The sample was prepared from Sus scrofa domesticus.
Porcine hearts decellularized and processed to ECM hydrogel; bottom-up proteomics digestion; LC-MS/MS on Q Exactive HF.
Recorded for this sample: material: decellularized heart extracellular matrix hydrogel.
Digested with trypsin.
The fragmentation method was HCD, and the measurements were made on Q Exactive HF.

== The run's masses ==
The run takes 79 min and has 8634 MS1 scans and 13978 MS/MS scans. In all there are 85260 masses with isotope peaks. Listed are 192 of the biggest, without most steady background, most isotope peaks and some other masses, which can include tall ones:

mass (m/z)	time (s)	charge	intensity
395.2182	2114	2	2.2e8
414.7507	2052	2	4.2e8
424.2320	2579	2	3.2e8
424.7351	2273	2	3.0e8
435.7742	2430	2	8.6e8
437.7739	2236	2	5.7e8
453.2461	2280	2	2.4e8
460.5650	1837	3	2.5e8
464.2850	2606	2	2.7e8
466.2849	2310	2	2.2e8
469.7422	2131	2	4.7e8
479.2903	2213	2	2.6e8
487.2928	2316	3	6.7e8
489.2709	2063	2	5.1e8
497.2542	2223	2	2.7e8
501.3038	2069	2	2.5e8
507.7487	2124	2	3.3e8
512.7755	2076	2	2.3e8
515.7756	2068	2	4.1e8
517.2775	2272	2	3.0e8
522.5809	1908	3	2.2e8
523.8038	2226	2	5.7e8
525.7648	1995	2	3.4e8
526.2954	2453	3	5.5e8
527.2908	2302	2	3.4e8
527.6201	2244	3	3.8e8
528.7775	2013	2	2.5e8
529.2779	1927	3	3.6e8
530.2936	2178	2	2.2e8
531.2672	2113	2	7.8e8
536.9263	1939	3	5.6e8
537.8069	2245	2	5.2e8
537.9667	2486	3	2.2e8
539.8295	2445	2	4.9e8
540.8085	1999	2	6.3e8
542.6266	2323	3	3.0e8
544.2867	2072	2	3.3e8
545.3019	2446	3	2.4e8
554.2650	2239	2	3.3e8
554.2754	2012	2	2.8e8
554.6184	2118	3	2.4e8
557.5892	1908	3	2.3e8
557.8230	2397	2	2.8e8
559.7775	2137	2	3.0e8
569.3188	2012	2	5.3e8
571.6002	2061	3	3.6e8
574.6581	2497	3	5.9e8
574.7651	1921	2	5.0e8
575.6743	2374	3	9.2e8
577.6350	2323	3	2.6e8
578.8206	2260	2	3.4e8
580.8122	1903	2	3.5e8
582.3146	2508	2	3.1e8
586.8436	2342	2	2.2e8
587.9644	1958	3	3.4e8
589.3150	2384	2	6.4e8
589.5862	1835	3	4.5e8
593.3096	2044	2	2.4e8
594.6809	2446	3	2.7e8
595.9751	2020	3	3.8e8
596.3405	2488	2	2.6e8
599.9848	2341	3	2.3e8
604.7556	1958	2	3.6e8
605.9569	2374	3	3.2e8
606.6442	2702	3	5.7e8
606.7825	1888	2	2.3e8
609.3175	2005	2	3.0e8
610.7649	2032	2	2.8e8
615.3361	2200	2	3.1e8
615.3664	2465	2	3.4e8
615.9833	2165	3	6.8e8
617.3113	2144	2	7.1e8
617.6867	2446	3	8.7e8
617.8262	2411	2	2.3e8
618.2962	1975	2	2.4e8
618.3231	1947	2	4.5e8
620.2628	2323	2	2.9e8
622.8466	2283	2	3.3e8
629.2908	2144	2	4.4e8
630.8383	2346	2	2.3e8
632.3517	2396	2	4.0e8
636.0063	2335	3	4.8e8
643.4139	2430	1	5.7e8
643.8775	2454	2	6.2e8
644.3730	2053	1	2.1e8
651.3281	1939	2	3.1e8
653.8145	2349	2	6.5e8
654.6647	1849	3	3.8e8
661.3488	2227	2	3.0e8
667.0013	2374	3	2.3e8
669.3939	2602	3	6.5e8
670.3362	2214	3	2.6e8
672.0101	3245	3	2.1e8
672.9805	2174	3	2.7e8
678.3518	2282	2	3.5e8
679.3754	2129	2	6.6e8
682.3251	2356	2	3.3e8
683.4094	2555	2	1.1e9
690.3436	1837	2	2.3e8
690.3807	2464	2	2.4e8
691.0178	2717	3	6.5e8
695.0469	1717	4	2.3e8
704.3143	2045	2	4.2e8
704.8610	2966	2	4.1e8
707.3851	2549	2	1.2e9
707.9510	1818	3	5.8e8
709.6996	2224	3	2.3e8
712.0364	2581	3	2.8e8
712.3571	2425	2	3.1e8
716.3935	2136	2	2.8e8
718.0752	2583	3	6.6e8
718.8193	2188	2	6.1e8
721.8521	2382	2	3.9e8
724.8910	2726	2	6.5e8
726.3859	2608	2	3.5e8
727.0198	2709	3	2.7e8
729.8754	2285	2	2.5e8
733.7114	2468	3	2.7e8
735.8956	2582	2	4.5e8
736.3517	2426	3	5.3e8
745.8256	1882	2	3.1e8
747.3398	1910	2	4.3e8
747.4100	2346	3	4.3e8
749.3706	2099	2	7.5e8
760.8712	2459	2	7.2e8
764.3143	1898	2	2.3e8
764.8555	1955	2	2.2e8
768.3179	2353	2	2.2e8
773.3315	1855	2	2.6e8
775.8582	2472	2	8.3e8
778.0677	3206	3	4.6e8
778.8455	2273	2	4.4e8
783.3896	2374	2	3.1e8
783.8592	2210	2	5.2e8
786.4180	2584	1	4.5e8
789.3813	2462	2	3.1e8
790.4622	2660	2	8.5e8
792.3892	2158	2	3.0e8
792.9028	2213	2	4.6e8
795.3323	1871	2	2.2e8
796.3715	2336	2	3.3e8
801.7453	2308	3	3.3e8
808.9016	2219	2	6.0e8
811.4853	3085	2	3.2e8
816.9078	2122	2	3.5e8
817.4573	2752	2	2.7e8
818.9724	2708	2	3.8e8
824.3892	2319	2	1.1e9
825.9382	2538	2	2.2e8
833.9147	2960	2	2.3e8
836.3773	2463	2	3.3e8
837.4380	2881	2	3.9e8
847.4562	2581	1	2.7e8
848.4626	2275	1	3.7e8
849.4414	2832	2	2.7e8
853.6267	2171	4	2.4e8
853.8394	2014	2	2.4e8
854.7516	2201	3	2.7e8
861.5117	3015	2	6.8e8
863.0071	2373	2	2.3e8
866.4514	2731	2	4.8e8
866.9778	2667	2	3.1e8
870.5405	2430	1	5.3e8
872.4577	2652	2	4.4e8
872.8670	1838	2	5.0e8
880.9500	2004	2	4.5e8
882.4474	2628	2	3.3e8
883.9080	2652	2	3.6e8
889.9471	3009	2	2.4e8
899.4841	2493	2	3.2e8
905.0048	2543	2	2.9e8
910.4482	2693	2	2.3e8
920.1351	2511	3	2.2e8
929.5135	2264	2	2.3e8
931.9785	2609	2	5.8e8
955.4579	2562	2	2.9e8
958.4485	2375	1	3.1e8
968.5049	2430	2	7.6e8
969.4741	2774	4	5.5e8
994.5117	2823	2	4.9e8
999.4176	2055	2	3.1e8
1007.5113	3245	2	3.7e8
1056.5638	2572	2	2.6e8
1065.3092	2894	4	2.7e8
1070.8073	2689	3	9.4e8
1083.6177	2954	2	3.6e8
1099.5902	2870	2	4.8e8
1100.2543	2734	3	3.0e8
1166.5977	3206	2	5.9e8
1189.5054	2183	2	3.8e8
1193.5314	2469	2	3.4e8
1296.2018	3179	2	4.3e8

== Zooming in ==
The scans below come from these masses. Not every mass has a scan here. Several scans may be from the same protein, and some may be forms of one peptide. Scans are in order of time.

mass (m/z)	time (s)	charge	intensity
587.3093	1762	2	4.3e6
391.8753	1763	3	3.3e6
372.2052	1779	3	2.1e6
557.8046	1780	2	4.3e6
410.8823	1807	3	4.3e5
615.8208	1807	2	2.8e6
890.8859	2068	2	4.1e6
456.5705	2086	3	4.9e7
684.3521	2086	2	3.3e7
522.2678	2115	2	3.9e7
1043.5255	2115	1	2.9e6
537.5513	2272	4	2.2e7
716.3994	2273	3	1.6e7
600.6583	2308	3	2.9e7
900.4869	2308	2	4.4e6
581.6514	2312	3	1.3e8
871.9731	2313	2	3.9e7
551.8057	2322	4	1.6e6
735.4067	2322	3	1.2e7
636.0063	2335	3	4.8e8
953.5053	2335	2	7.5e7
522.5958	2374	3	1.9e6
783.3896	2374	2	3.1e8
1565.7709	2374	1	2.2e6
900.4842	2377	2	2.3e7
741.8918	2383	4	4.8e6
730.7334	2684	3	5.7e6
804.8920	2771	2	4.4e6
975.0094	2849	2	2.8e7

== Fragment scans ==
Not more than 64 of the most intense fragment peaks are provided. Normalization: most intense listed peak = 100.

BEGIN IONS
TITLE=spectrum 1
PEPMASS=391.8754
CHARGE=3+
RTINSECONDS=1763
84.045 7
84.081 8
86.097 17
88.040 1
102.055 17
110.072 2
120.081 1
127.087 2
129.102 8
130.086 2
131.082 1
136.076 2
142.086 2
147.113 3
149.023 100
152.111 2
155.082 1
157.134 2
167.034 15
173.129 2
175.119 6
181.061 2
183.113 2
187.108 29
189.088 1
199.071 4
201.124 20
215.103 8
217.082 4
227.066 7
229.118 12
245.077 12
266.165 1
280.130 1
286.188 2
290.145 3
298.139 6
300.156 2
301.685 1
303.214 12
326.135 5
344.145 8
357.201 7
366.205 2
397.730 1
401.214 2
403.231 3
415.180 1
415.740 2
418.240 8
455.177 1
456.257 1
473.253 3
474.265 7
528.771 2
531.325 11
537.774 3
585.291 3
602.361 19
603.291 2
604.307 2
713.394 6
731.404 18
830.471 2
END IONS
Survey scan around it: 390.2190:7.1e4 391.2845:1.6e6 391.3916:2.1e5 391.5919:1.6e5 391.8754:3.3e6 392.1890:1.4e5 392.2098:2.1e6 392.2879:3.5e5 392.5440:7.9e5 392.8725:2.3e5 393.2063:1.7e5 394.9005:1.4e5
Proposed sequence: VEDVEALDRK
Est. probability: 99%
Other possibilities: none close
Source protein: Alpha-1,4 glucan phosphorylase (A0A4X1V5I1)
Peaks accounted for:
| m/z | ion |
|---|---|
| 147.113 | y1 |
| 303.214 | y2 |
| 152.111 | y2^2+ |
| 418.240 | y3 |
| 531.325 | y4 |
| 266.165 | y4^2+ |
| 602.361 | y5 |
| 301.685 | y5^2+ |
| 731.404 | y6 |
| 366.205 | y6^2+ |
| 830.471 | y7 |
| 415.740 | y7^2+ |
| 473.253 | y8^2+ |
| 537.774 | y9^2+ |
| 229.118 | b2 |
| 344.145 | b3 |
| 129.102 | y1-18 |
| 130.086 | y1-17 |
| 286.188 | y2-17 |
| 401.214 | y3-17 |
| 713.394 | y6-18 |
| 357.201 | y6-18^2+ |
| 528.771 | y9-18^2+ |
| 326.135 | b3-18 |
| 201.124 | a2 |
| 300.156 | internal-VEA |
| 415.180 | internal-DVEA |
| 456.257 | internal-ALDR |
| 84.045 | Imm-E-18 |
| 84.081 | Imm-K-17 |
| 86.097 | Imm-L/I |
| 88.040 | Imm-D |
| 102.055 | Imm-E |

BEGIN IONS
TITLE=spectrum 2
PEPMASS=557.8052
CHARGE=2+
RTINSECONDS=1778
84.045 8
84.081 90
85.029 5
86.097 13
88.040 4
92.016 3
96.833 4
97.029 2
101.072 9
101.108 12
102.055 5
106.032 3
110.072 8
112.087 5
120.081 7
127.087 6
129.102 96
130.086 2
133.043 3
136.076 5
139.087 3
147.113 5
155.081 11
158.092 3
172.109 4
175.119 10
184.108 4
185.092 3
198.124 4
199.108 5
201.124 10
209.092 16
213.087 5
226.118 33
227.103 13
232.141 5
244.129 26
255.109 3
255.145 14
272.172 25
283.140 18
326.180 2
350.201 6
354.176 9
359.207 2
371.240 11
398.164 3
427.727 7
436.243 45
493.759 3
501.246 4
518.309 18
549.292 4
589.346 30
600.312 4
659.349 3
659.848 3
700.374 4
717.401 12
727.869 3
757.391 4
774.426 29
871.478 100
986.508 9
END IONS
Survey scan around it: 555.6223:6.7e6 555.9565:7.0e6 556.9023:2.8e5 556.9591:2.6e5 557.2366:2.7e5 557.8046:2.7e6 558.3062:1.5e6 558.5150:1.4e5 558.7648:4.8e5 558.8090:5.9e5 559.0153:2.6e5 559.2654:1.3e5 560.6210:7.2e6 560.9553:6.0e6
Proposed sequence: KDPGQAFVPR
Est. probability: 99%
Other possibilities: none close
Source protein: Alpha-1,4 glucan phosphorylase (A0A4X1V5I1)
Peaks accounted for:
| m/z | ion |
|---|---|
| 175.119 | y1 |
| 272.172 | y2 |
| 371.240 | y3 |
| 518.309 | y4 |
| 589.346 | y5 |
| 717.401 | y6 |
| 359.207 | y6^2+ |
| 774.426 | y7 |
| 871.478 | y8 |
| 436.243 | y8^2+ |
| 986.508 | y9 |
| 493.759 | y9^2+ |
| 244.129 | b2 |
| 158.092 | y1-17 |
| 255.145 | y2-17 |
| 700.374 | y6-17 |
| 427.727 | y8-17^2+ |
| 226.118 | b2-18 |
| 227.103 | b2-17 |
| 101.108 | a1 |
| 549.292 | p-17^2+ |
| 127.087 | internal-PG-28 |
| 155.081 | internal-PG |
| 185.092 | internal-DP-28 |
| 213.087 | internal-DP |
| 283.140 | internal-PGQ |
| 354.176 | internal-PGQA |
| 501.246 | internal-PGQAF |
| 600.312 | internal-PGQAFV |
| 84.045 | Imm-Q-17 |
| 84.081 | Imm-K-17 |
| 88.040 | Imm-D |
| 101.072 | Imm-Q |
| 112.087 | Imm-R-17 |
| 120.081 | Imm-F |

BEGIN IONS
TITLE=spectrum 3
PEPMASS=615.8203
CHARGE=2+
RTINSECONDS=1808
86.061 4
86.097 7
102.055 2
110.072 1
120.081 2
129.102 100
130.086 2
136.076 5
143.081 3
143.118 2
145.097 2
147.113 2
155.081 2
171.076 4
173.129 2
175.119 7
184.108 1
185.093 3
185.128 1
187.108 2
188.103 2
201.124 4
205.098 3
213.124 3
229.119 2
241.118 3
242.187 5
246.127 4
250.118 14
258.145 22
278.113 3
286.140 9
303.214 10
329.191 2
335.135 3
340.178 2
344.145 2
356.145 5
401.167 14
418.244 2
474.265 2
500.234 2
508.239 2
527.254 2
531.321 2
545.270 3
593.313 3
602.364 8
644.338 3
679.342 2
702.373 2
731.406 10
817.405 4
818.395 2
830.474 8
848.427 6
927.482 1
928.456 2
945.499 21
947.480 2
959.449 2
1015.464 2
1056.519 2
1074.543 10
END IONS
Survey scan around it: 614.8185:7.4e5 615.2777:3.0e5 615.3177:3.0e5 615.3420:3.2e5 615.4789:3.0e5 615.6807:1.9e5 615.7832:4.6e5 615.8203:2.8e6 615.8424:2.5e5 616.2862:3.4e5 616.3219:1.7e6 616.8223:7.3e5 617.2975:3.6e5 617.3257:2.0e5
Relative to scan 1, this peptide measures about 57.02 Da heavier. The peaks in common include that scan's y1, y2, y3, y4, y5, y6 and y7. Moved by the same mass: scan 1's b2 to 286.140, b3 to 401.167.
Proposed sequence: [Carbamidomethyl]-VEDVEALDRK
Est. probability: 85%
Other possibilities: anything else, 15%
Source protein: Alpha-1,4 glucan phosphorylase (A0A4X1V5I1)
Peaks accounted for:
| m/z | ion |
|---|---|
| 147.113 | y1 |
| 303.214 | y2 |
| 418.244 | y3 |
| 531.321 | y4 |
| 602.364 | y5 |
| 731.406 | y6 |
| 830.474 | y7 |
| 945.499 | y8 |
| 1074.543 | y9 |
| 286.140 | b2 |
| 401.167 | b3 |
| 500.234 | b4 |
| 130.086 | y1-17 |
| 927.482 | y8-18 |
| 129.102 | a1 |
| 258.145 | a2 |
| 185.128 | internal-AL |
| 201.124 | internal-VE-28 |
| 229.119 | internal-VE |
| 344.145 | internal-EDV |
| 86.097 | Imm-L/I |
| 102.055 | Imm-E |

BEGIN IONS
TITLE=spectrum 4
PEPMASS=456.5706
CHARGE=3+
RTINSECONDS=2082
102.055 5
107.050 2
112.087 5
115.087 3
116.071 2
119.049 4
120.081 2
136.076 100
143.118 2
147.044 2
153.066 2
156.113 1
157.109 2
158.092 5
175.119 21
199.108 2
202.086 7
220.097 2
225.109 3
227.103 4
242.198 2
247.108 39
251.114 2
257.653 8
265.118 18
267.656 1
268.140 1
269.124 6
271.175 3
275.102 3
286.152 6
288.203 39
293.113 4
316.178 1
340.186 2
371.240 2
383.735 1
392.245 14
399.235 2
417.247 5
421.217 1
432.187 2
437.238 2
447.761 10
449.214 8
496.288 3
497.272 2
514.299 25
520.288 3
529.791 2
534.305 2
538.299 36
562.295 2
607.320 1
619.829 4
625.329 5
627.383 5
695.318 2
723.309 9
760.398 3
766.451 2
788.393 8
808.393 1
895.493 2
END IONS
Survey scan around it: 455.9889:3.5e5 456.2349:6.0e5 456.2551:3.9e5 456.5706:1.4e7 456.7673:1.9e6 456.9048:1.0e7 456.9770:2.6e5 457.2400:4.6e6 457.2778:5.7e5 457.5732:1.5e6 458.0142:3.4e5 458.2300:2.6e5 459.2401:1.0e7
Proposed sequence: EYYERLPELR
Est. probability: 99%
Other possibilities: none close
Source protein: Alpha-1,4 glucan phosphorylase (A0A4X1V5I1)
Peaks accounted for:
| m/z | ion |
|---|---|
| 175.119 | y1 |
| 288.203 | y2 |
| 417.247 | y3 |
| 514.299 | y4 |
| 257.653 | y4^2+ |
| 627.383 | y5 |
| 392.245 | y6^2+ |
| 538.299 | y8^2+ |
| 619.829 | y9^2+ |
| 293.113 | b2 |
| 157.109 | y1-18 |
| 158.092 | y1-17 |
| 271.175 | y2-17 |
| 399.235 | y3-18 |
| 496.288 | y4-18 |
| 497.272 | y4-17 |
| 766.451 | y6-17 |
| 383.735 | y6-17^2+ |
| 895.493 | y7-17 |
| 447.761 | y7-18^2+ |
| 529.791 | y8-17^2+ |
| 275.102 | b2-18 |
| 723.309 | b5-18 |
| 102.055 | a1 |
| 265.118 | a2 |
| 199.108 | internal-PE-28 |
| 227.103 | internal-PE |
| 268.140 | internal-ER-18 |
| 286.152 | internal-ER |
| 340.186 | internal-LPE |
| 449.214 | internal-YER |
| 562.295 | internal-YERL |
| 112.087 | Imm-R-17 |
| 136.076 | Imm-Y |

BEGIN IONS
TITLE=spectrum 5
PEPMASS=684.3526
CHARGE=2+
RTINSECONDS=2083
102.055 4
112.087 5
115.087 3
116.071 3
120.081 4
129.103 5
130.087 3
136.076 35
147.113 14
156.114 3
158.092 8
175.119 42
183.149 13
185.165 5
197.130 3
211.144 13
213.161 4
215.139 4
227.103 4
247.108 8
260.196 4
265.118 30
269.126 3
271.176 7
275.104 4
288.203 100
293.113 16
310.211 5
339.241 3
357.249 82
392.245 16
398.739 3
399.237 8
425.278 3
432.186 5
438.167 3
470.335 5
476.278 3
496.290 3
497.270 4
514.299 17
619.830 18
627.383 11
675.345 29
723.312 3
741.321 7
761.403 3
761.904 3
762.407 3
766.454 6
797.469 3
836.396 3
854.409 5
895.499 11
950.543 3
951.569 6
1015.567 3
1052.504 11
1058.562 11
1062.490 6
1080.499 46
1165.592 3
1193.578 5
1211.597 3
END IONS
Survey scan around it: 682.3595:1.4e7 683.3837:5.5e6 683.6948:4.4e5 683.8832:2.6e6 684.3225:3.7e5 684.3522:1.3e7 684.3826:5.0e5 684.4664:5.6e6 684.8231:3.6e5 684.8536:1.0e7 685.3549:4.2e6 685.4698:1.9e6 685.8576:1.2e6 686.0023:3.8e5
The same neutral mass as scan 4, in a different charge state and at about the same time. Recurring here: that scan's b2, y1, y2, y4, y5, y6^2+ and y9^2+.
Proposed sequence: EYYERLPELR
Est. probability: 99%
Other possibilities: none close
Source protein: Alpha-1,4 glucan phosphorylase (A0A4X1V5I1)
Peaks accounted for:
| m/z | ion |
|---|---|
| 175.119 | y1 |
| 288.203 | y2 |
| 514.299 | y4 |
| 627.383 | y5 |
| 392.245 | y6^2+ |
| 619.830 | y9^2+ |
| 293.113 | b2 |
| 741.321 | b5 |
| 854.409 | b6 |
| 1080.499 | b8 |
| 1193.578 | b9 |
| 158.092 | y1-17 |
| 271.176 | y2-17 |
| 399.237 | y3-18 |
| 496.290 | y4-18 |
| 497.270 | y4-17 |
| 766.454 | y6-17 |
| 895.499 | y7-17 |
| 1058.562 | y8-17 |
| 275.104 | b2-18 |
| 438.167 | b3-18 |
| 723.312 | b5-18 |
| 836.396 | b6-18 |
| 1062.490 | b8-18 |
| 102.055 | a1 |
| 265.118 | a2 |
| 1052.504 | a8 |
| 1165.592 | a9 |
| 675.345 | p-18^2+ |
| 183.149 | internal-LP-28 |
| 211.144 | internal-LP |
| 227.103 | internal-PE |
| 112.087 | Imm-R-17 |
| 136.076 | Imm-Y |

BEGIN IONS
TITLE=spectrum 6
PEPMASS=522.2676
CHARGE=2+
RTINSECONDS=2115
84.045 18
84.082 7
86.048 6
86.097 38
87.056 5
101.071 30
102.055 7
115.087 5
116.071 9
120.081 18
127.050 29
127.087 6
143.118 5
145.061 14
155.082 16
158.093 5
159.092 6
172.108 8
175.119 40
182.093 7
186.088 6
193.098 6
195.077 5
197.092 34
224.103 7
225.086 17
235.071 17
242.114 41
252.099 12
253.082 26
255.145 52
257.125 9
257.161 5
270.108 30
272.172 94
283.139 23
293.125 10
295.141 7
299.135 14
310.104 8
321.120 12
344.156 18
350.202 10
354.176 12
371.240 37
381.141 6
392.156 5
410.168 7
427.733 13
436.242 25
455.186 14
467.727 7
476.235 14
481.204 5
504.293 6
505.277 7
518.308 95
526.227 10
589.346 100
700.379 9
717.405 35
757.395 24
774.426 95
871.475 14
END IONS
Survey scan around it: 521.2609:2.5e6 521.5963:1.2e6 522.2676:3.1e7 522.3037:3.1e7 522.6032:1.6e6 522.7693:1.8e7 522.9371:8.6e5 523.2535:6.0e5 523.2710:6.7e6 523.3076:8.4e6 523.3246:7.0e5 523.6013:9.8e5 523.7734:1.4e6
Relative to scan 2, the neutral mass is about 71.08 Da lighter. Shared peaks include that scan's y2, y3, y4, y5, y6, y7, y8 and y8^2+.
Proposed sequence: [Carbamidomethyl]-DPGQAFVPR
Est. probability: 85%
Other possibilities: anything else, 15%
Source protein: Alpha-1,4 glucan phosphorylase (A0A4X1V5I1)
Peaks accounted for:
| m/z | ion |
|---|---|
| 175.119 | y1 |
| 272.172 | y2 |
| 371.240 | y3 |
| 518.308 | y4 |
| 589.346 | y5 |
| 717.405 | y6 |
| 774.426 | y7 |
| 871.475 | y8 |
| 436.242 | y8^2+ |
| 270.108 | b2 |
| 455.186 | b4 |
| 526.227 | b5 |
| 158.093 | y1-17 |
| 255.145 | y2-17 |
| 700.379 | y6-17 |
| 757.395 | y7-17 |
| 427.733 | y8-17^2+ |
| 252.099 | b2-18 |
| 145.061 | a1 |
| 242.114 | a2 |
| 299.135 | a3 |
| 127.087 | internal-PG-28 |
| 155.082 | internal-PG |
| 186.088 | internal-GQ |
| 257.125 | internal-GQA |
| 283.139 | internal-PGQ |
| 354.176 | internal-PGQA |
| 84.045 | Imm-Q-17 |
| 101.071 | Imm-Q |
| 120.081 | Imm-F |

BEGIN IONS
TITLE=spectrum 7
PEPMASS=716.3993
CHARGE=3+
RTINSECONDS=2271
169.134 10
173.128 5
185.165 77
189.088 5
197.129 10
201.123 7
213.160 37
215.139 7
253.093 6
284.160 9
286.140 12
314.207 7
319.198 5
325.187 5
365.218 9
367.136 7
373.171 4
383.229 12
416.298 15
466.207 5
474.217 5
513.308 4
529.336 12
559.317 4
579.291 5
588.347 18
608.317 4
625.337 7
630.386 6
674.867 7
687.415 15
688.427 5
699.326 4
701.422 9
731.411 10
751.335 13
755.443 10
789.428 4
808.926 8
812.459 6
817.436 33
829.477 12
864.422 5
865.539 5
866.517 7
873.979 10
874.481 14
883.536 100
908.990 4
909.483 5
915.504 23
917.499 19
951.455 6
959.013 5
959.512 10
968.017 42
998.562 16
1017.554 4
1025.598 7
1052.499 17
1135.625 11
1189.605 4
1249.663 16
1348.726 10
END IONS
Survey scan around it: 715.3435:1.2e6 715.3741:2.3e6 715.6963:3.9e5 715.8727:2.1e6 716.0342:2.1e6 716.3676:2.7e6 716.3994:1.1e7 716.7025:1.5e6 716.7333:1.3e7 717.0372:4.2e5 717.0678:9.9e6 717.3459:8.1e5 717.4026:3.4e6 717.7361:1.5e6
Proposed sequence: LVTSIGDIVNHDPVVGDRLK
Est. probability: 99%
Other possibilities: none close
Source protein: Alpha-1,4 glucan phosphorylase (A0A4X1V5I1)
Peaks accounted for:
| m/z | ion |
|---|---|
| 416.298 | y3 |
| 588.347 | y5 |
| 687.415 | y6 |
| 883.536 | y8 |
| 998.562 | y9 |
| 1135.625 | y10 |
| 1249.663 | y11 |
| 625.337 | y11^2+ |
| 1348.726 | y12 |
| 674.867 | y12^2+ |
| 731.411 | y13^2+ |
| 817.436 | y15^2+ |
| 873.979 | y16^2+ |
| 917.499 | y17^2+ |
| 968.017 | y18^2+ |
| 1017.554 | y19^2+ |
| 213.160 | b2 |
| 314.207 | b3 |
| 866.517 | y8-17 |
| 959.013 | y18-18^2+ |
| 959.512 | y18-17^2+ |
| 383.229 | b4-18 |
| 185.165 | a2 |
| 169.134 | internal-PV-28 |
| 173.128 | internal-VT-28 |
| 189.088 | internal-TS |
| 197.129 | internal-PV |
| 201.123 | internal-VT |
| 253.093 | internal-HD |
| 286.140 | internal-IGD |
| 367.136 | internal-NHD |
| 373.171 | internal-SIGD |
| 466.207 | internal-VNHD |
| 874.481 | y16^2+ isotope |

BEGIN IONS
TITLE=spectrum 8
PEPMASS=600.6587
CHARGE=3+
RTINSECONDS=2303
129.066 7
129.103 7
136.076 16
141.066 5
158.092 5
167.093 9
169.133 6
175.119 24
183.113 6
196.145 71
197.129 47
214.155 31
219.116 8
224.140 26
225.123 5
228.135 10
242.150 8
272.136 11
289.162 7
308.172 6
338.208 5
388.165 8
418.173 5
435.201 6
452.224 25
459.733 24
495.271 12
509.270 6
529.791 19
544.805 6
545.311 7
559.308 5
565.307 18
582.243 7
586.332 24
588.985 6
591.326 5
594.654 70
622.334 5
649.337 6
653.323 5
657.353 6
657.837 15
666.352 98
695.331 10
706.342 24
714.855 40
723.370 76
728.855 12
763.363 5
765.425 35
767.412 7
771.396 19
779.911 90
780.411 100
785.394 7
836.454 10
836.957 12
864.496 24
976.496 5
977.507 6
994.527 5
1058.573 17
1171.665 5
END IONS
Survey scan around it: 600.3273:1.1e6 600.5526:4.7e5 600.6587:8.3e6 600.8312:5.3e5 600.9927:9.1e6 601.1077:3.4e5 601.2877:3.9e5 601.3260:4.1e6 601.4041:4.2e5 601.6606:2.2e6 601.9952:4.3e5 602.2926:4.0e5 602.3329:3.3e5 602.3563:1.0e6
Proposed sequence: QLLNC[Carbamidomethyl]LH[Carbamidomethyl]VVTLYNR
Est. probability: 90%
Other possibilities: none close
Source protein: Alpha-1,4 glucan phosphorylase (A0A4X1V5I1)
Peaks accounted for:
| m/z | ion |
|---|---|
| 175.119 | y1 |
| 289.162 | y2 |
| 452.224 | y3 |
| 565.307 | y4 |
| 666.352 | y5 |
| 765.425 | y6 |
| 864.496 | y7 |
| 1058.573 | y8 |
| 529.791 | y8^2+ |
| 1171.665 | y9 |
| 586.332 | y9^2+ |
| 723.370 | y11^2+ |
| 779.911 | y12^2+ |
| 836.454 | y13^2+ |
| 242.150 | b2 |
| 158.092 | y1-17 |
| 272.136 | y2-17 |
| 435.201 | y3-17 |
| 657.837 | y10-17^2+ |
| 714.855 | y11-17^2+ |
| 771.396 | y12-17^2+ |
| 224.140 | b2-18 |
| 225.123 | b2-17 |
| 338.208 | b3-17 |
| 459.733 | b7-18^2+ |
| 509.270 | b8-18^2+ |
| 214.155 | a2 |
| 594.654 | p-18^3+ |
| 228.135 | internal-LN |
| 308.172 | internal-LH[Carbamidomethyl] |
| 388.165 | internal-LNC[Carbamidomethyl] |
| 582.243 | internal-NC[Carbamidomethyl]LH[Carbamidomethyl] |
| 136.076 | Imm-Y |
| 780.411 | y12^2+ isotope |
| 836.957 | y13^2+ isotope |

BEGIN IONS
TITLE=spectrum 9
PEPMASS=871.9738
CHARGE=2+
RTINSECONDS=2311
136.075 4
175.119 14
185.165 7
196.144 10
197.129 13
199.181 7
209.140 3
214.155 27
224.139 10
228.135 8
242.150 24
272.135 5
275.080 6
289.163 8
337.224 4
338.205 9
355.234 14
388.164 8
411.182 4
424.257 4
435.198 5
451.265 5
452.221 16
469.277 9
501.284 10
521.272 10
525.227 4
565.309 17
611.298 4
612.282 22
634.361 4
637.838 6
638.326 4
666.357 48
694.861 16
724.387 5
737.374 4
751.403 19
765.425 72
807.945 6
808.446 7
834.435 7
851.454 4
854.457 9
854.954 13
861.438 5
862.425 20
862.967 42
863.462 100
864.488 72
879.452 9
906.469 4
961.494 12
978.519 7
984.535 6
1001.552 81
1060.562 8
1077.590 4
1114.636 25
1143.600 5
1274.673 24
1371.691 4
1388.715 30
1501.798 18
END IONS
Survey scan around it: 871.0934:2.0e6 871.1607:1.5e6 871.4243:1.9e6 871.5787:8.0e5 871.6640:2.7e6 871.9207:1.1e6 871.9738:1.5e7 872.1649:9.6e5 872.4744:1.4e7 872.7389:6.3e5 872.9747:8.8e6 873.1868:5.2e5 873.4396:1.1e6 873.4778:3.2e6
Against scan 8, the neutral mass is about 57.02 Da lighter. The peaks in common include that scan's b2, y1, y2, y3, y4, y5, y6 and y7. Moved by the same mass, divided by the ion's charge: that scan's y8 to 1001.552, y8^2+ to 501.284, y9 to 1114.636, y11^2+ to 694.861, y12^2+ to 751.403.
Proposed sequence: QLLNC[Carbamidomethyl]LHVVTLYNR
Est. probability: 99%
Other possibilities: none close
Source protein: Alpha-1,4 glucan phosphorylase (A0A4X1V5I1)
Peaks accounted for:
| m/z | ion |
|---|---|
| 175.119 | y1 |
| 289.163 | y2 |
| 452.221 | y3 |
| 565.309 | y4 |
| 666.357 | y5 |
| 765.425 | y6 |
| 864.488 | y7 |
| 1001.552 | y8 |
| 501.284 | y8^2+ |
| 1114.636 | y9 |
| 1274.673 | y10 |
| 637.838 | y10^2+ |
| 1388.715 | y11 |
| 694.861 | y11^2+ |
| 1501.798 | y12 |
| 751.403 | y12^2+ |
| 807.945 | y13^2+ |
| 242.150 | b2 |
| 355.234 | b3 |
| 469.277 | b4 |
| 879.452 | b7 |
| 978.519 | b8 |
| 1077.590 | b9 |
| 272.135 | y2-17 |
| 435.198 | y3-17 |
| 984.535 | y8-17 |
| 1371.691 | y11-17 |
| 224.139 | b2-18 |
| 337.224 | b3-18 |
| 338.205 | b3-17 |
| 451.265 | b4-18 |
| 611.298 | b5-18 |
| 612.282 | b5-17 |
| 724.387 | b6-18 |
| 861.438 | b7-18 |
| 862.425 | b7-17 |
| 961.494 | b8-17 |
| 1060.562 | b9-17 |
| 214.155 | a2 |
| 851.454 | a7 |
| 862.967 | p-18^2+ |
| 863.462 | p-17^2+ |
| 228.135 | internal-LN |
| 275.080 | internal-NC[Carbamidomethyl] |
| 388.164 | internal-LNC[Carbamidomethyl] |
| 411.182 | internal-C[Carbamidomethyl]LH |
| 525.227 | internal-NC[Carbamidomethyl]LH |
| 136.075 | Imm-Y |
| 808.446 | y13^2+ isotope |

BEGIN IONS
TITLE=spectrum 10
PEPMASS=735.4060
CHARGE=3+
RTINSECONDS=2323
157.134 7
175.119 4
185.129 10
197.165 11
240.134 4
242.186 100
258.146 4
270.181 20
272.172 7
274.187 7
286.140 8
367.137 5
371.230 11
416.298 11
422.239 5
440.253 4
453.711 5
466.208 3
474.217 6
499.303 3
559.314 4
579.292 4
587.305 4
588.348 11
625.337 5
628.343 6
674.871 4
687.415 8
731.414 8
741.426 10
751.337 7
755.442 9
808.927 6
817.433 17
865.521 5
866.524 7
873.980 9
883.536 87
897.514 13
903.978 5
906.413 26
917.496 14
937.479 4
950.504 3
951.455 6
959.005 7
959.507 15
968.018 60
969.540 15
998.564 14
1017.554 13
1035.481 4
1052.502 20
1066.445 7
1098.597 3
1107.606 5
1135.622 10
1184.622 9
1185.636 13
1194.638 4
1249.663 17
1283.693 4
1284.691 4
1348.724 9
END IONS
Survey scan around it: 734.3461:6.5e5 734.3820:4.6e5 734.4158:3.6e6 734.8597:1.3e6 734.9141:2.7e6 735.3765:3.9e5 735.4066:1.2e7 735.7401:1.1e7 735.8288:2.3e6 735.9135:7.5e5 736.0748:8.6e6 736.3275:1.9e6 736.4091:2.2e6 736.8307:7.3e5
Compared with scan 7, this peptide measures about 57.02 Da heavier. Shared peaks include scan 7's y12, y12^2+, y13^2+, y15^2+, y16^2+, y17^2+, y18^2+ and y19^2+. Shifted by that mass: scan 7's b2 to 270.181, b3 to 371.230.
Proposed sequence: [Carbamidomethyl]-LVTSIGDIVNHDPVVGDRLK
Est. probability: 85%
Other possibilities: anything else, 15%
Source protein: Alpha-1,4 glucan phosphorylase (A0A4X1V5I1)
Peaks accounted for:
| m/z | ion |
|---|---|
| 416.298 | y3 |
| 588.348 | y5 |
| 687.415 | y6 |
| 883.536 | y8 |
| 998.564 | y9 |
| 1135.622 | y10 |
| 1249.663 | y11 |
| 625.337 | y11^2+ |
| 1348.724 | y12 |
| 674.871 | y12^2+ |
| 731.414 | y13^2+ |
| 817.433 | y15^2+ |
| 873.980 | y16^2+ |
| 917.496 | y17^2+ |
| 968.018 | y18^2+ |
| 1017.554 | y19^2+ |
| 270.181 | b2 |
| 371.230 | b3 |
| 865.521 | y8-18 |
| 559.314 | y10-18^2+ |
| 959.005 | y18-18^2+ |
| 959.507 | y18-17^2+ |
| 440.253 | b4-18 |
| 242.186 | a2 |
| 240.134 | internal-SIG-18 |
| 258.146 | internal-SIG |
| 286.140 | internal-IGD |
| 367.137 | internal-NHD |
| 466.208 | internal-VNHD |

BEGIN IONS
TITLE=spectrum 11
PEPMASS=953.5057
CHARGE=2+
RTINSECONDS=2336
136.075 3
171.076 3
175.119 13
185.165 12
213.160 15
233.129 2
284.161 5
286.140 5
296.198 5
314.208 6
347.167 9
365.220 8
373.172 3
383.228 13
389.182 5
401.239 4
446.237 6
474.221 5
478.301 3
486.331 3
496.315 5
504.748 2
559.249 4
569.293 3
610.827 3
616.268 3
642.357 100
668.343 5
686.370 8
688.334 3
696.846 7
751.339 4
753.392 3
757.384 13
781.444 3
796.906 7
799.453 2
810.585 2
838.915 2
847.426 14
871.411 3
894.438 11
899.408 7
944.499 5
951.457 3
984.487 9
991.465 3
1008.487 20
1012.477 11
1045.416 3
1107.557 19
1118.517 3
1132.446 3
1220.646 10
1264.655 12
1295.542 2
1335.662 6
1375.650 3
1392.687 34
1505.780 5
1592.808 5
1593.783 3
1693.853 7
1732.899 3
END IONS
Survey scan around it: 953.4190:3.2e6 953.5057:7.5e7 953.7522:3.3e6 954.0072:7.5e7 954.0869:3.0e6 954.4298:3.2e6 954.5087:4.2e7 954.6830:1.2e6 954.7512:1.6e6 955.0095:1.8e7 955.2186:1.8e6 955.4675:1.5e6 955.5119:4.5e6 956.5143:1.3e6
Relative to scan 7, this peptide measures about 241.18 Da lighter. The peaks in common include that scan's b2 and b3. Shifted by that mass: scan 7's y3 to 175.119 (y1 here), y5 to 347.167 (y3 here), y6 to 446.237 (y4 here), y8 to 642.357 (y6 here), y9 to 757.384 (y7 here).
Proposed sequence: LVTSIGDIVNHDPVVGDR
Est. probability: 99%
Other possibilities: none close
Source protein: Alpha-1,4 glucan phosphorylase (A0A4X1V5I1)
Peaks accounted for:
| m/z | ion |
|---|---|
| 175.119 | y1 |
| 347.167 | y3 |
| 446.237 | y4 |
| 642.357 | y6 |
| 757.384 | y7 |
| 894.438 | y8 |
| 1008.487 | y9 |
| 504.748 | y9^2+ |
| 1107.557 | y10 |
| 1220.646 | y11 |
| 610.827 | y11^2+ |
| 1335.662 | y12 |
| 668.343 | y12^2+ |
| 1392.687 | y13 |
| 696.846 | y13^2+ |
| 1505.780 | y14 |
| 753.392 | y14^2+ |
| 1592.808 | y15 |
| 796.906 | y15^2+ |
| 1693.853 | y16 |
| 847.426 | y16^2+ |
| 213.160 | b2 |
| 314.208 | b3 |
| 401.239 | b4 |
| 686.370 | b7 |
| 799.453 | b8 |
| 1264.655 | b12 |
| 991.465 | y9-17 |
| 1375.650 | y13-17 |
| 688.334 | y13-17^2+ |
| 838.915 | y16-17^2+ |
| 296.198 | b3-18 |
| 383.228 | b4-18 |
| 496.315 | b5-18 |
| 781.444 | b8-18 |
| 185.165 | a2 |
| 944.499 | p-18^2+ |
| 286.140 | internal-IGD |
| 373.172 | internal-SIGD |

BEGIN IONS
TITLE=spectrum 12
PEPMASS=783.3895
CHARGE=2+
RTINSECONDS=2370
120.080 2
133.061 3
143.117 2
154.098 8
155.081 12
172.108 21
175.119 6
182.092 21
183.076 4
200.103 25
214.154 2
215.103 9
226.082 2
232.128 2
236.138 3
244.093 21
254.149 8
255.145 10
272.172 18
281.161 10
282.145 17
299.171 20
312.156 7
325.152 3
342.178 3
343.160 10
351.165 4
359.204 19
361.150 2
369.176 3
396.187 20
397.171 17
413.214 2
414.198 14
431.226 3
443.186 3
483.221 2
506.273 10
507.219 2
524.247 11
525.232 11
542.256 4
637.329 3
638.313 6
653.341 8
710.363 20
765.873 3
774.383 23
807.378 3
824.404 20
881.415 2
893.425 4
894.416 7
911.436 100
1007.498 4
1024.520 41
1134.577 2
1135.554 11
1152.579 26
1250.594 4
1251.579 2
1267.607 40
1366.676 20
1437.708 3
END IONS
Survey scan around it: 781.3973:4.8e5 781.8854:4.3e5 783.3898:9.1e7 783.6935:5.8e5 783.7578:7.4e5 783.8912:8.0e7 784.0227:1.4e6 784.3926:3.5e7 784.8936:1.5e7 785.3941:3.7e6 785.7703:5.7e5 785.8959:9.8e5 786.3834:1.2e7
Proposed sequence: QAVDQISNGFFSPR
Est. probability: 99%
Other possibilities: none close
Source protein: Alpha-1,4 glucan phosphorylase (A0A4X1V5I1)
Peaks accounted for:
| m/z | ion |
|---|---|
| 175.119 | y1 |
| 272.172 | y2 |
| 359.204 | y3 |
| 506.273 | y4 |
| 653.341 | y5 |
| 710.363 | y6 |
| 824.404 | y7 |
| 911.436 | y8 |
| 1024.520 | y9 |
| 1152.579 | y10 |
| 1267.607 | y11 |
| 1366.676 | y12 |
| 1437.708 | y13 |
| 200.103 | b2 |
| 299.171 | b3 |
| 414.198 | b4 |
| 542.256 | b5 |
| 255.145 | y2-17 |
| 342.178 | y3-17 |
| 807.378 | y7-17 |
| 893.425 | y8-18 |
| 894.416 | y8-17 |
| 1007.498 | y9-17 |
| 1134.577 | y10-18 |
| 1135.554 | y10-17 |
| 182.092 | b2-18 |
| 183.076 | b2-17 |
| 281.161 | b3-18 |
| 282.145 | b3-17 |
| 396.187 | b4-18 |
| 397.171 | b4-17 |
| 524.247 | b5-18 |
| 525.232 | b5-17 |
| 637.329 | b6-18 |
| 638.313 | b6-17 |
| 172.108 | a2 |
| 774.383 | p-18^2+ |
| 215.103 | internal-VD |
| 244.093 | internal-DQ |
| 343.160 | internal-VDQ |
| 120.080 | Imm-F |

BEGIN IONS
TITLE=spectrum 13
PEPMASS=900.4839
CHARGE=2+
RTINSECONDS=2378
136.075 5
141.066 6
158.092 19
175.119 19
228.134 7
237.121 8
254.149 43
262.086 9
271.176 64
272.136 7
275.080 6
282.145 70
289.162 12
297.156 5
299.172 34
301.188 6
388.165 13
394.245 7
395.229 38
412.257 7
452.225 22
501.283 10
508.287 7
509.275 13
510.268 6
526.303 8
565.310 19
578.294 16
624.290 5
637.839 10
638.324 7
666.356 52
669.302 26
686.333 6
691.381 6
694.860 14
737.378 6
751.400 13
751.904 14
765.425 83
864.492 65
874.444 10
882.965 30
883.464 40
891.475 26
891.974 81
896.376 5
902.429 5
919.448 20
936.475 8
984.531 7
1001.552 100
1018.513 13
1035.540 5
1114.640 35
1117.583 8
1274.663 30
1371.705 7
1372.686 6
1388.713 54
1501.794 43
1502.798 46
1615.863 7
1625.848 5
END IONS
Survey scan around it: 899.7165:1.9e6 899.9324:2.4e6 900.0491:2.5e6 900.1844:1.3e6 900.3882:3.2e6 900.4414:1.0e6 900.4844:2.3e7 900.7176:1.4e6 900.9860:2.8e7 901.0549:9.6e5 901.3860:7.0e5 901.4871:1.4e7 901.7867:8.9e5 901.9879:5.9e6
Proposed sequence: no confident match

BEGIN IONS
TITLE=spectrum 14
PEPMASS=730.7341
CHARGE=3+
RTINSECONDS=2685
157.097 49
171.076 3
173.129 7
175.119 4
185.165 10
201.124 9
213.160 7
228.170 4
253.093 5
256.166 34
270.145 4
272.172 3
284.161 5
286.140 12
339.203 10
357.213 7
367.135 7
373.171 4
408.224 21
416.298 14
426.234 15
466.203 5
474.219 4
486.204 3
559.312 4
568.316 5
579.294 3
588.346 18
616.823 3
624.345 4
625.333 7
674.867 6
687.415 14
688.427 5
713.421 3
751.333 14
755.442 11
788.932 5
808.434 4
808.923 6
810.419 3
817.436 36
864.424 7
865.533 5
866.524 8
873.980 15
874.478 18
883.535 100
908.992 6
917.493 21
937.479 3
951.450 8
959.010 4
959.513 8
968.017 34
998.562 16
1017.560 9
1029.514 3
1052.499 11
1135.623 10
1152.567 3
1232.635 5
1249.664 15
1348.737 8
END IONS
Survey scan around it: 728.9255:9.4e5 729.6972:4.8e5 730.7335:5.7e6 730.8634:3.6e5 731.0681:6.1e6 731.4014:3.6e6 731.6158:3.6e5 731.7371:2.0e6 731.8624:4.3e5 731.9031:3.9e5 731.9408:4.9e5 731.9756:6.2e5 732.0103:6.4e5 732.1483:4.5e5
Compared with scan 10, this peptide measures about 14.02 Da lighter. Recurring here: scan 10's y11^2+, y12, y12^2+, y15^2+, y16^2+, y17^2+, y18^2+ and y19^2+. Shifted by that mass: that scan's b2 to 256.166, b3 to 357.213.
Proposed sequence: [Carbamyl]-LVTSIGDIVNHDPVVGDRLK
Est. probability: 90%
Other possibilities: none close
Source protein: Alpha-1,4 glucan phosphorylase (A0A4X1V5I1)
Peaks accounted for:
| m/z | ion |
|---|---|
| 416.298 | y3 |
| 588.346 | y5 |
| 687.415 | y6 |
| 883.535 | y8 |
| 998.562 | y9 |
| 1135.623 | y10 |
| 568.316 | y10^2+ |
| 1249.664 | y11 |
| 625.333 | y11^2+ |
| 1348.737 | y12 |
| 674.867 | y12^2+ |
| 788.932 | y14^2+ |
| 817.436 | y15^2+ |
| 873.980 | y16^2+ |
| 917.493 | y17^2+ |
| 968.017 | y18^2+ |
| 1017.560 | y19^2+ |
| 157.097 | b1 |
| 256.166 | b2 |
| 357.213 | b3 |
| 865.533 | y8-18 |
| 559.312 | y10-18^2+ |
| 1232.635 | y11-17 |
| 616.823 | y11-17^2+ |
| 808.434 | y15-18^2+ |
| 808.923 | y15-17^2+ |
| 959.010 | y18-18^2+ |
| 959.513 | y18-17^2+ |
| 339.203 | b3-18 |
| 426.234 | b4-18 |
| 228.170 | a2 |
| 173.129 | internal-VT-28 |
| 185.165 | internal-IV-28 |
| 201.124 | internal-VT |
| 213.160 | internal-IV |
| 253.093 | internal-HD |
| 286.140 | internal-IGD |
| 367.135 | internal-NHD |
| 373.171 | internal-SIGD |
| 466.203 | internal-VNHD |
| 624.345 | internal-PVVGDR |
| 874.478 | y16^2+ isotope |

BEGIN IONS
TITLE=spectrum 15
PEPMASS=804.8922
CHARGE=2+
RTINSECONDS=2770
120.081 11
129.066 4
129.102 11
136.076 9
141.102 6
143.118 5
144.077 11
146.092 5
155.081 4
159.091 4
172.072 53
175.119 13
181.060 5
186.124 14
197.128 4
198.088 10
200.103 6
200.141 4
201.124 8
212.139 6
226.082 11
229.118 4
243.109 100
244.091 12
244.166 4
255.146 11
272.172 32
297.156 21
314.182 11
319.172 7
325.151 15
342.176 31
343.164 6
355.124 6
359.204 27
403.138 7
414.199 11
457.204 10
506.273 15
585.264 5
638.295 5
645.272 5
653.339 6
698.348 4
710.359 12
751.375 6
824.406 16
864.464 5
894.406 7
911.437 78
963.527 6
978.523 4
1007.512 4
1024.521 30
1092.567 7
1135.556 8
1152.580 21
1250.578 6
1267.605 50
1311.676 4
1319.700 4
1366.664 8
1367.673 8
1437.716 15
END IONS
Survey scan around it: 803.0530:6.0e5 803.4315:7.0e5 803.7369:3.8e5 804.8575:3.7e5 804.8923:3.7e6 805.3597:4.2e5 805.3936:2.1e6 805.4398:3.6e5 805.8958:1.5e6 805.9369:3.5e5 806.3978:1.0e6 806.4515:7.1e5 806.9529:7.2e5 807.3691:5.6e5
Against scan 12, this peptide measures about 43.01 Da heavier. The peaks in common include that scan's y6, y7, y8, y9, y10, y11, y12 and y13. Moved by the same mass: scan 12's b2 to 243.109, b3 to 342.176, b4 to 457.204, b5 to 585.264.
Proposed sequence: [Carbamyl]-QAVDQISNGFFSPR
Est. probability: 90%
Other possibilities: none close
Source protein: Alpha-1,4 glucan phosphorylase (A0A4X1V5I1)
Peaks accounted for:
| m/z | ion |
|---|---|
| 175.119 | y1 |
| 272.172 | y2 |
| 359.204 | y3 |
| 506.273 | y4 |
| 653.339 | y5 |
| 710.359 | y6 |
| 824.406 | y7 |
| 911.437 | y8 |
| 1024.521 | y9 |
| 1152.580 | y10 |
| 1267.605 | y11 |
| 1366.664 | y12 |
| 1437.716 | y13 |
| 172.072 | b1 |
| 243.109 | b2 |
| 342.176 | b3 |
| 457.204 | b4 |
| 585.264 | b5 |
| 698.348 | b6 |
| 1250.578 | b11 |
| 255.146 | y2-17 |
| 894.406 | y8-17 |
| 1135.556 | y10-17 |
| 226.082 | b2-17 |
| 325.151 | b3-17 |
| 144.077 | a1 |
| 314.182 | a3 |
| 201.124 | internal-IS |
| 244.091 | internal-DQ |
| 343.164 | internal-VDQ |
| 414.199 | internal-AVDQ |
| 120.081 | Imm-F |
| 1367.673 | y12 isotope |

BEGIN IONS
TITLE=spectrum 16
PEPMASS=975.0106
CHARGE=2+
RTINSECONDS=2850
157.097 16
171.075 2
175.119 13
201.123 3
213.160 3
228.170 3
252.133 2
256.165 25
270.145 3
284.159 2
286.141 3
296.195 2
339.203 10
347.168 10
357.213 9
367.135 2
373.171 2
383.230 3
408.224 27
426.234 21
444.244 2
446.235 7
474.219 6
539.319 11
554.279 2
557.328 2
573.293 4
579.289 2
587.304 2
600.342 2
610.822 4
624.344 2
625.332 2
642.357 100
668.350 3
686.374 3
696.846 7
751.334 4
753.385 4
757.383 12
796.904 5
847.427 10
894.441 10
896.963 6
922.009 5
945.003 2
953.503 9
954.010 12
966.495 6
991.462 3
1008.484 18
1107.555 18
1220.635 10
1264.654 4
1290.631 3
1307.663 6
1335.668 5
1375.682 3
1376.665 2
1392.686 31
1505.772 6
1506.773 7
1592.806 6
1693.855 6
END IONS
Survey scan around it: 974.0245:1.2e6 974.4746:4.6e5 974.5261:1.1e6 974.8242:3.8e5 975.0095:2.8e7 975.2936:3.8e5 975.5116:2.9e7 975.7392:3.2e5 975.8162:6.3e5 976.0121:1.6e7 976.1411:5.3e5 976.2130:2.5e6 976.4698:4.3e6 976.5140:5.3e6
Compared with scan 11, this peptide measures about 43.01 Da heavier. The peaks in common include scan 11's y13, y13^2+, y14, y14^2+, y15, y15^2+, y16 and y16^2+. Shifted by that mass: that scan's b2 to 256.165, b3 to 357.213, b4 to 444.244, b12 to 1307.663.
Proposed sequence: [Carbamyl]-LVTSIGDIVNHDPVVGDR
Est. probability: 80%
Other possibilities: anything else, 20%
Source protein: Alpha-1,4 glucan phosphorylase (A0A4X1V5I1), if the peptide is right
Peaks accounted for:
| m/z | ion |
|---|---|
| 175.119 | y1 |
| 347.168 | y3 |
| 446.235 | y4 |
| 642.357 | y6 |
| 757.383 | y7 |
| 894.441 | y8 |
| 1008.484 | y9 |
| 1107.555 | y10 |
| 554.279 | y10^2+ |
| 1220.635 | y11 |
| 610.822 | y11^2+ |
| 1335.668 | y12 |
| 1392.686 | y13 |
| 696.846 | y13^2+ |
| 1505.772 | y14 |
| 753.385 | y14^2+ |
| 1592.806 | y15 |
| 796.904 | y15^2+ |
| 1693.855 | y16 |
| 847.427 | y16^2+ |
| 896.963 | y17^2+ |
| 157.097 | b1 |
| 256.165 | b2 |
| 357.213 | b3 |
| 444.244 | b4 |
| 557.328 | b5 |
| 1307.663 | b12 |
| 624.344 | y6-18 |
| 625.332 | y6-17 |
| 991.462 | y9-17 |
| 339.203 | b3-18 |
| 426.234 | b4-18 |
| 539.319 | b5-18 |
| 1290.631 | b12-17 |
| 228.170 | a2 |
| 966.495 | p-17^2+ |
| 201.123 | internal-VT |
| 213.160 | internal-IV |
| 286.141 | internal-IGD |
| 296.195 | internal-PVV |
| 367.135 | internal-NHD |
| 373.171 | internal-SIGD |
| 1506.773 | y14 isotope |

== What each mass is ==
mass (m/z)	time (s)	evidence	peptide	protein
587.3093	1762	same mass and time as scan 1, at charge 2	VEDVEALDRK	Alpha-1,4 glucan phosphorylase (A0A4X1V5I1)
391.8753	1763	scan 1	VEDVEALDRK	Alpha-1,4 glucan phosphorylase (A0A4X1V5I1)
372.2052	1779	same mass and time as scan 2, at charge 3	KDPGQAFVPR	Alpha-1,4 glucan phosphorylase (A0A4X1V5I1)
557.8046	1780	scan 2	KDPGQAFVPR	Alpha-1,4 glucan phosphorylase (A0A4X1V5I1)
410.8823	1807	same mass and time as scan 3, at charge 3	[Carbamidomethyl]-VEDVEALDRK	Alpha-1,4 glucan phosphorylase (A0A4X1V5I1)
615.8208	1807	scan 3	[Carbamidomethyl]-VEDVEALDRK	Alpha-1,4 glucan phosphorylase (A0A4X1V5I1)
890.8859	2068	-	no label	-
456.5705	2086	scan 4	EYYERLPELR	Alpha-1,4 glucan phosphorylase (A0A4X1V5I1)
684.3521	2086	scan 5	EYYERLPELR	Alpha-1,4 glucan phosphorylase (A0A4X1V5I1)
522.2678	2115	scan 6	[Carbamidomethyl]-DPGQAFVPR	Alpha-1,4 glucan phosphorylase (A0A4X1V5I1)
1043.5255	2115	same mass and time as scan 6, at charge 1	[Carbamidomethyl]-DPGQAFVPR	Alpha-1,4 glucan phosphorylase (A0A4X1V5I1)
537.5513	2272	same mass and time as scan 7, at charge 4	LVTSIGDIVNHDPVVGDRLK	Alpha-1,4 glucan phosphorylase (A0A4X1V5I1)
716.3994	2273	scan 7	LVTSIGDIVNHDPVVGDRLK	Alpha-1,4 glucan phosphorylase (A0A4X1V5I1)
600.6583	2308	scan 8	QLLNC[Carbamidomethyl]LH[Carbamidomethyl]VVTLYNR	Alpha-1,4 glucan phosphorylase (A0A4X1V5I1)
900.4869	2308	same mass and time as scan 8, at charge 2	QLLNC[Carbamidomethyl]LH[Carbamidomethyl]VVTLYNR	Alpha-1,4 glucan phosphorylase (A0A4X1V5I1)
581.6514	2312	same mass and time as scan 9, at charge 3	QLLNC[Carbamidomethyl]LHVVTLYNR	Alpha-1,4 glucan phosphorylase (A0A4X1V5I1)
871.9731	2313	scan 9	QLLNC[Carbamidomethyl]LHVVTLYNR	Alpha-1,4 glucan phosphorylase (A0A4X1V5I1)
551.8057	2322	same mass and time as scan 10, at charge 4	[Carbamidomethyl]-LVTSIGDIVNHDPVVGDRLK	Alpha-1,4 glucan phosphorylase (A0A4X1V5I1)
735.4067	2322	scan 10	[Carbamidomethyl]-LVTSIGDIVNHDPVVGDRLK	Alpha-1,4 glucan phosphorylase (A0A4X1V5I1)
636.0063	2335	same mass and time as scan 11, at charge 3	LVTSIGDIVNHDPVVGDR	Alpha-1,4 glucan phosphorylase (A0A4X1V5I1)
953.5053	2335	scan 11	LVTSIGDIVNHDPVVGDR	Alpha-1,4 glucan phosphorylase (A0A4X1V5I1)
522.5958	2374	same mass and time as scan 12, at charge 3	QAVDQISNGFFSPR	Alpha-1,4 glucan phosphorylase (A0A4X1V5I1)
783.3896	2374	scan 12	QAVDQISNGFFSPR	Alpha-1,4 glucan phosphorylase (A0A4X1V5I1)
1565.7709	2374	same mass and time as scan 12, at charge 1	QAVDQISNGFFSPR	Alpha-1,4 glucan phosphorylase (A0A4X1V5I1)
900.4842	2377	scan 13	no label	-
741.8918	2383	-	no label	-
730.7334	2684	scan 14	[Carbamyl]-LVTSIGDIVNHDPVVGDRLK	Alpha-1,4 glucan phosphorylase (A0A4X1V5I1)
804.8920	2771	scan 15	[Carbamyl]-QAVDQISNGFFSPR	Alpha-1,4 glucan phosphorylase (A0A4X1V5I1)
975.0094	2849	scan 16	[Carbamyl]-LVTSIGDIVNHDPVVGDR (uncertain)	Alpha-1,4 glucan phosphorylase (A0A4X1V5I1), if the peptide is right

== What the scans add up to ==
- Scans 1, 2, 3, 4, 5, 6, 7, 8, 9, 10, 11, 12, 14 and 15: 8 peptides of Alpha-1,4 glucan phosphorylase (A0A4X1V5I1). These scans cover residues 577-590, 593-602, 623-642, 716-725 and 731-754 of its 843 residues. Scan 16 may belong here too.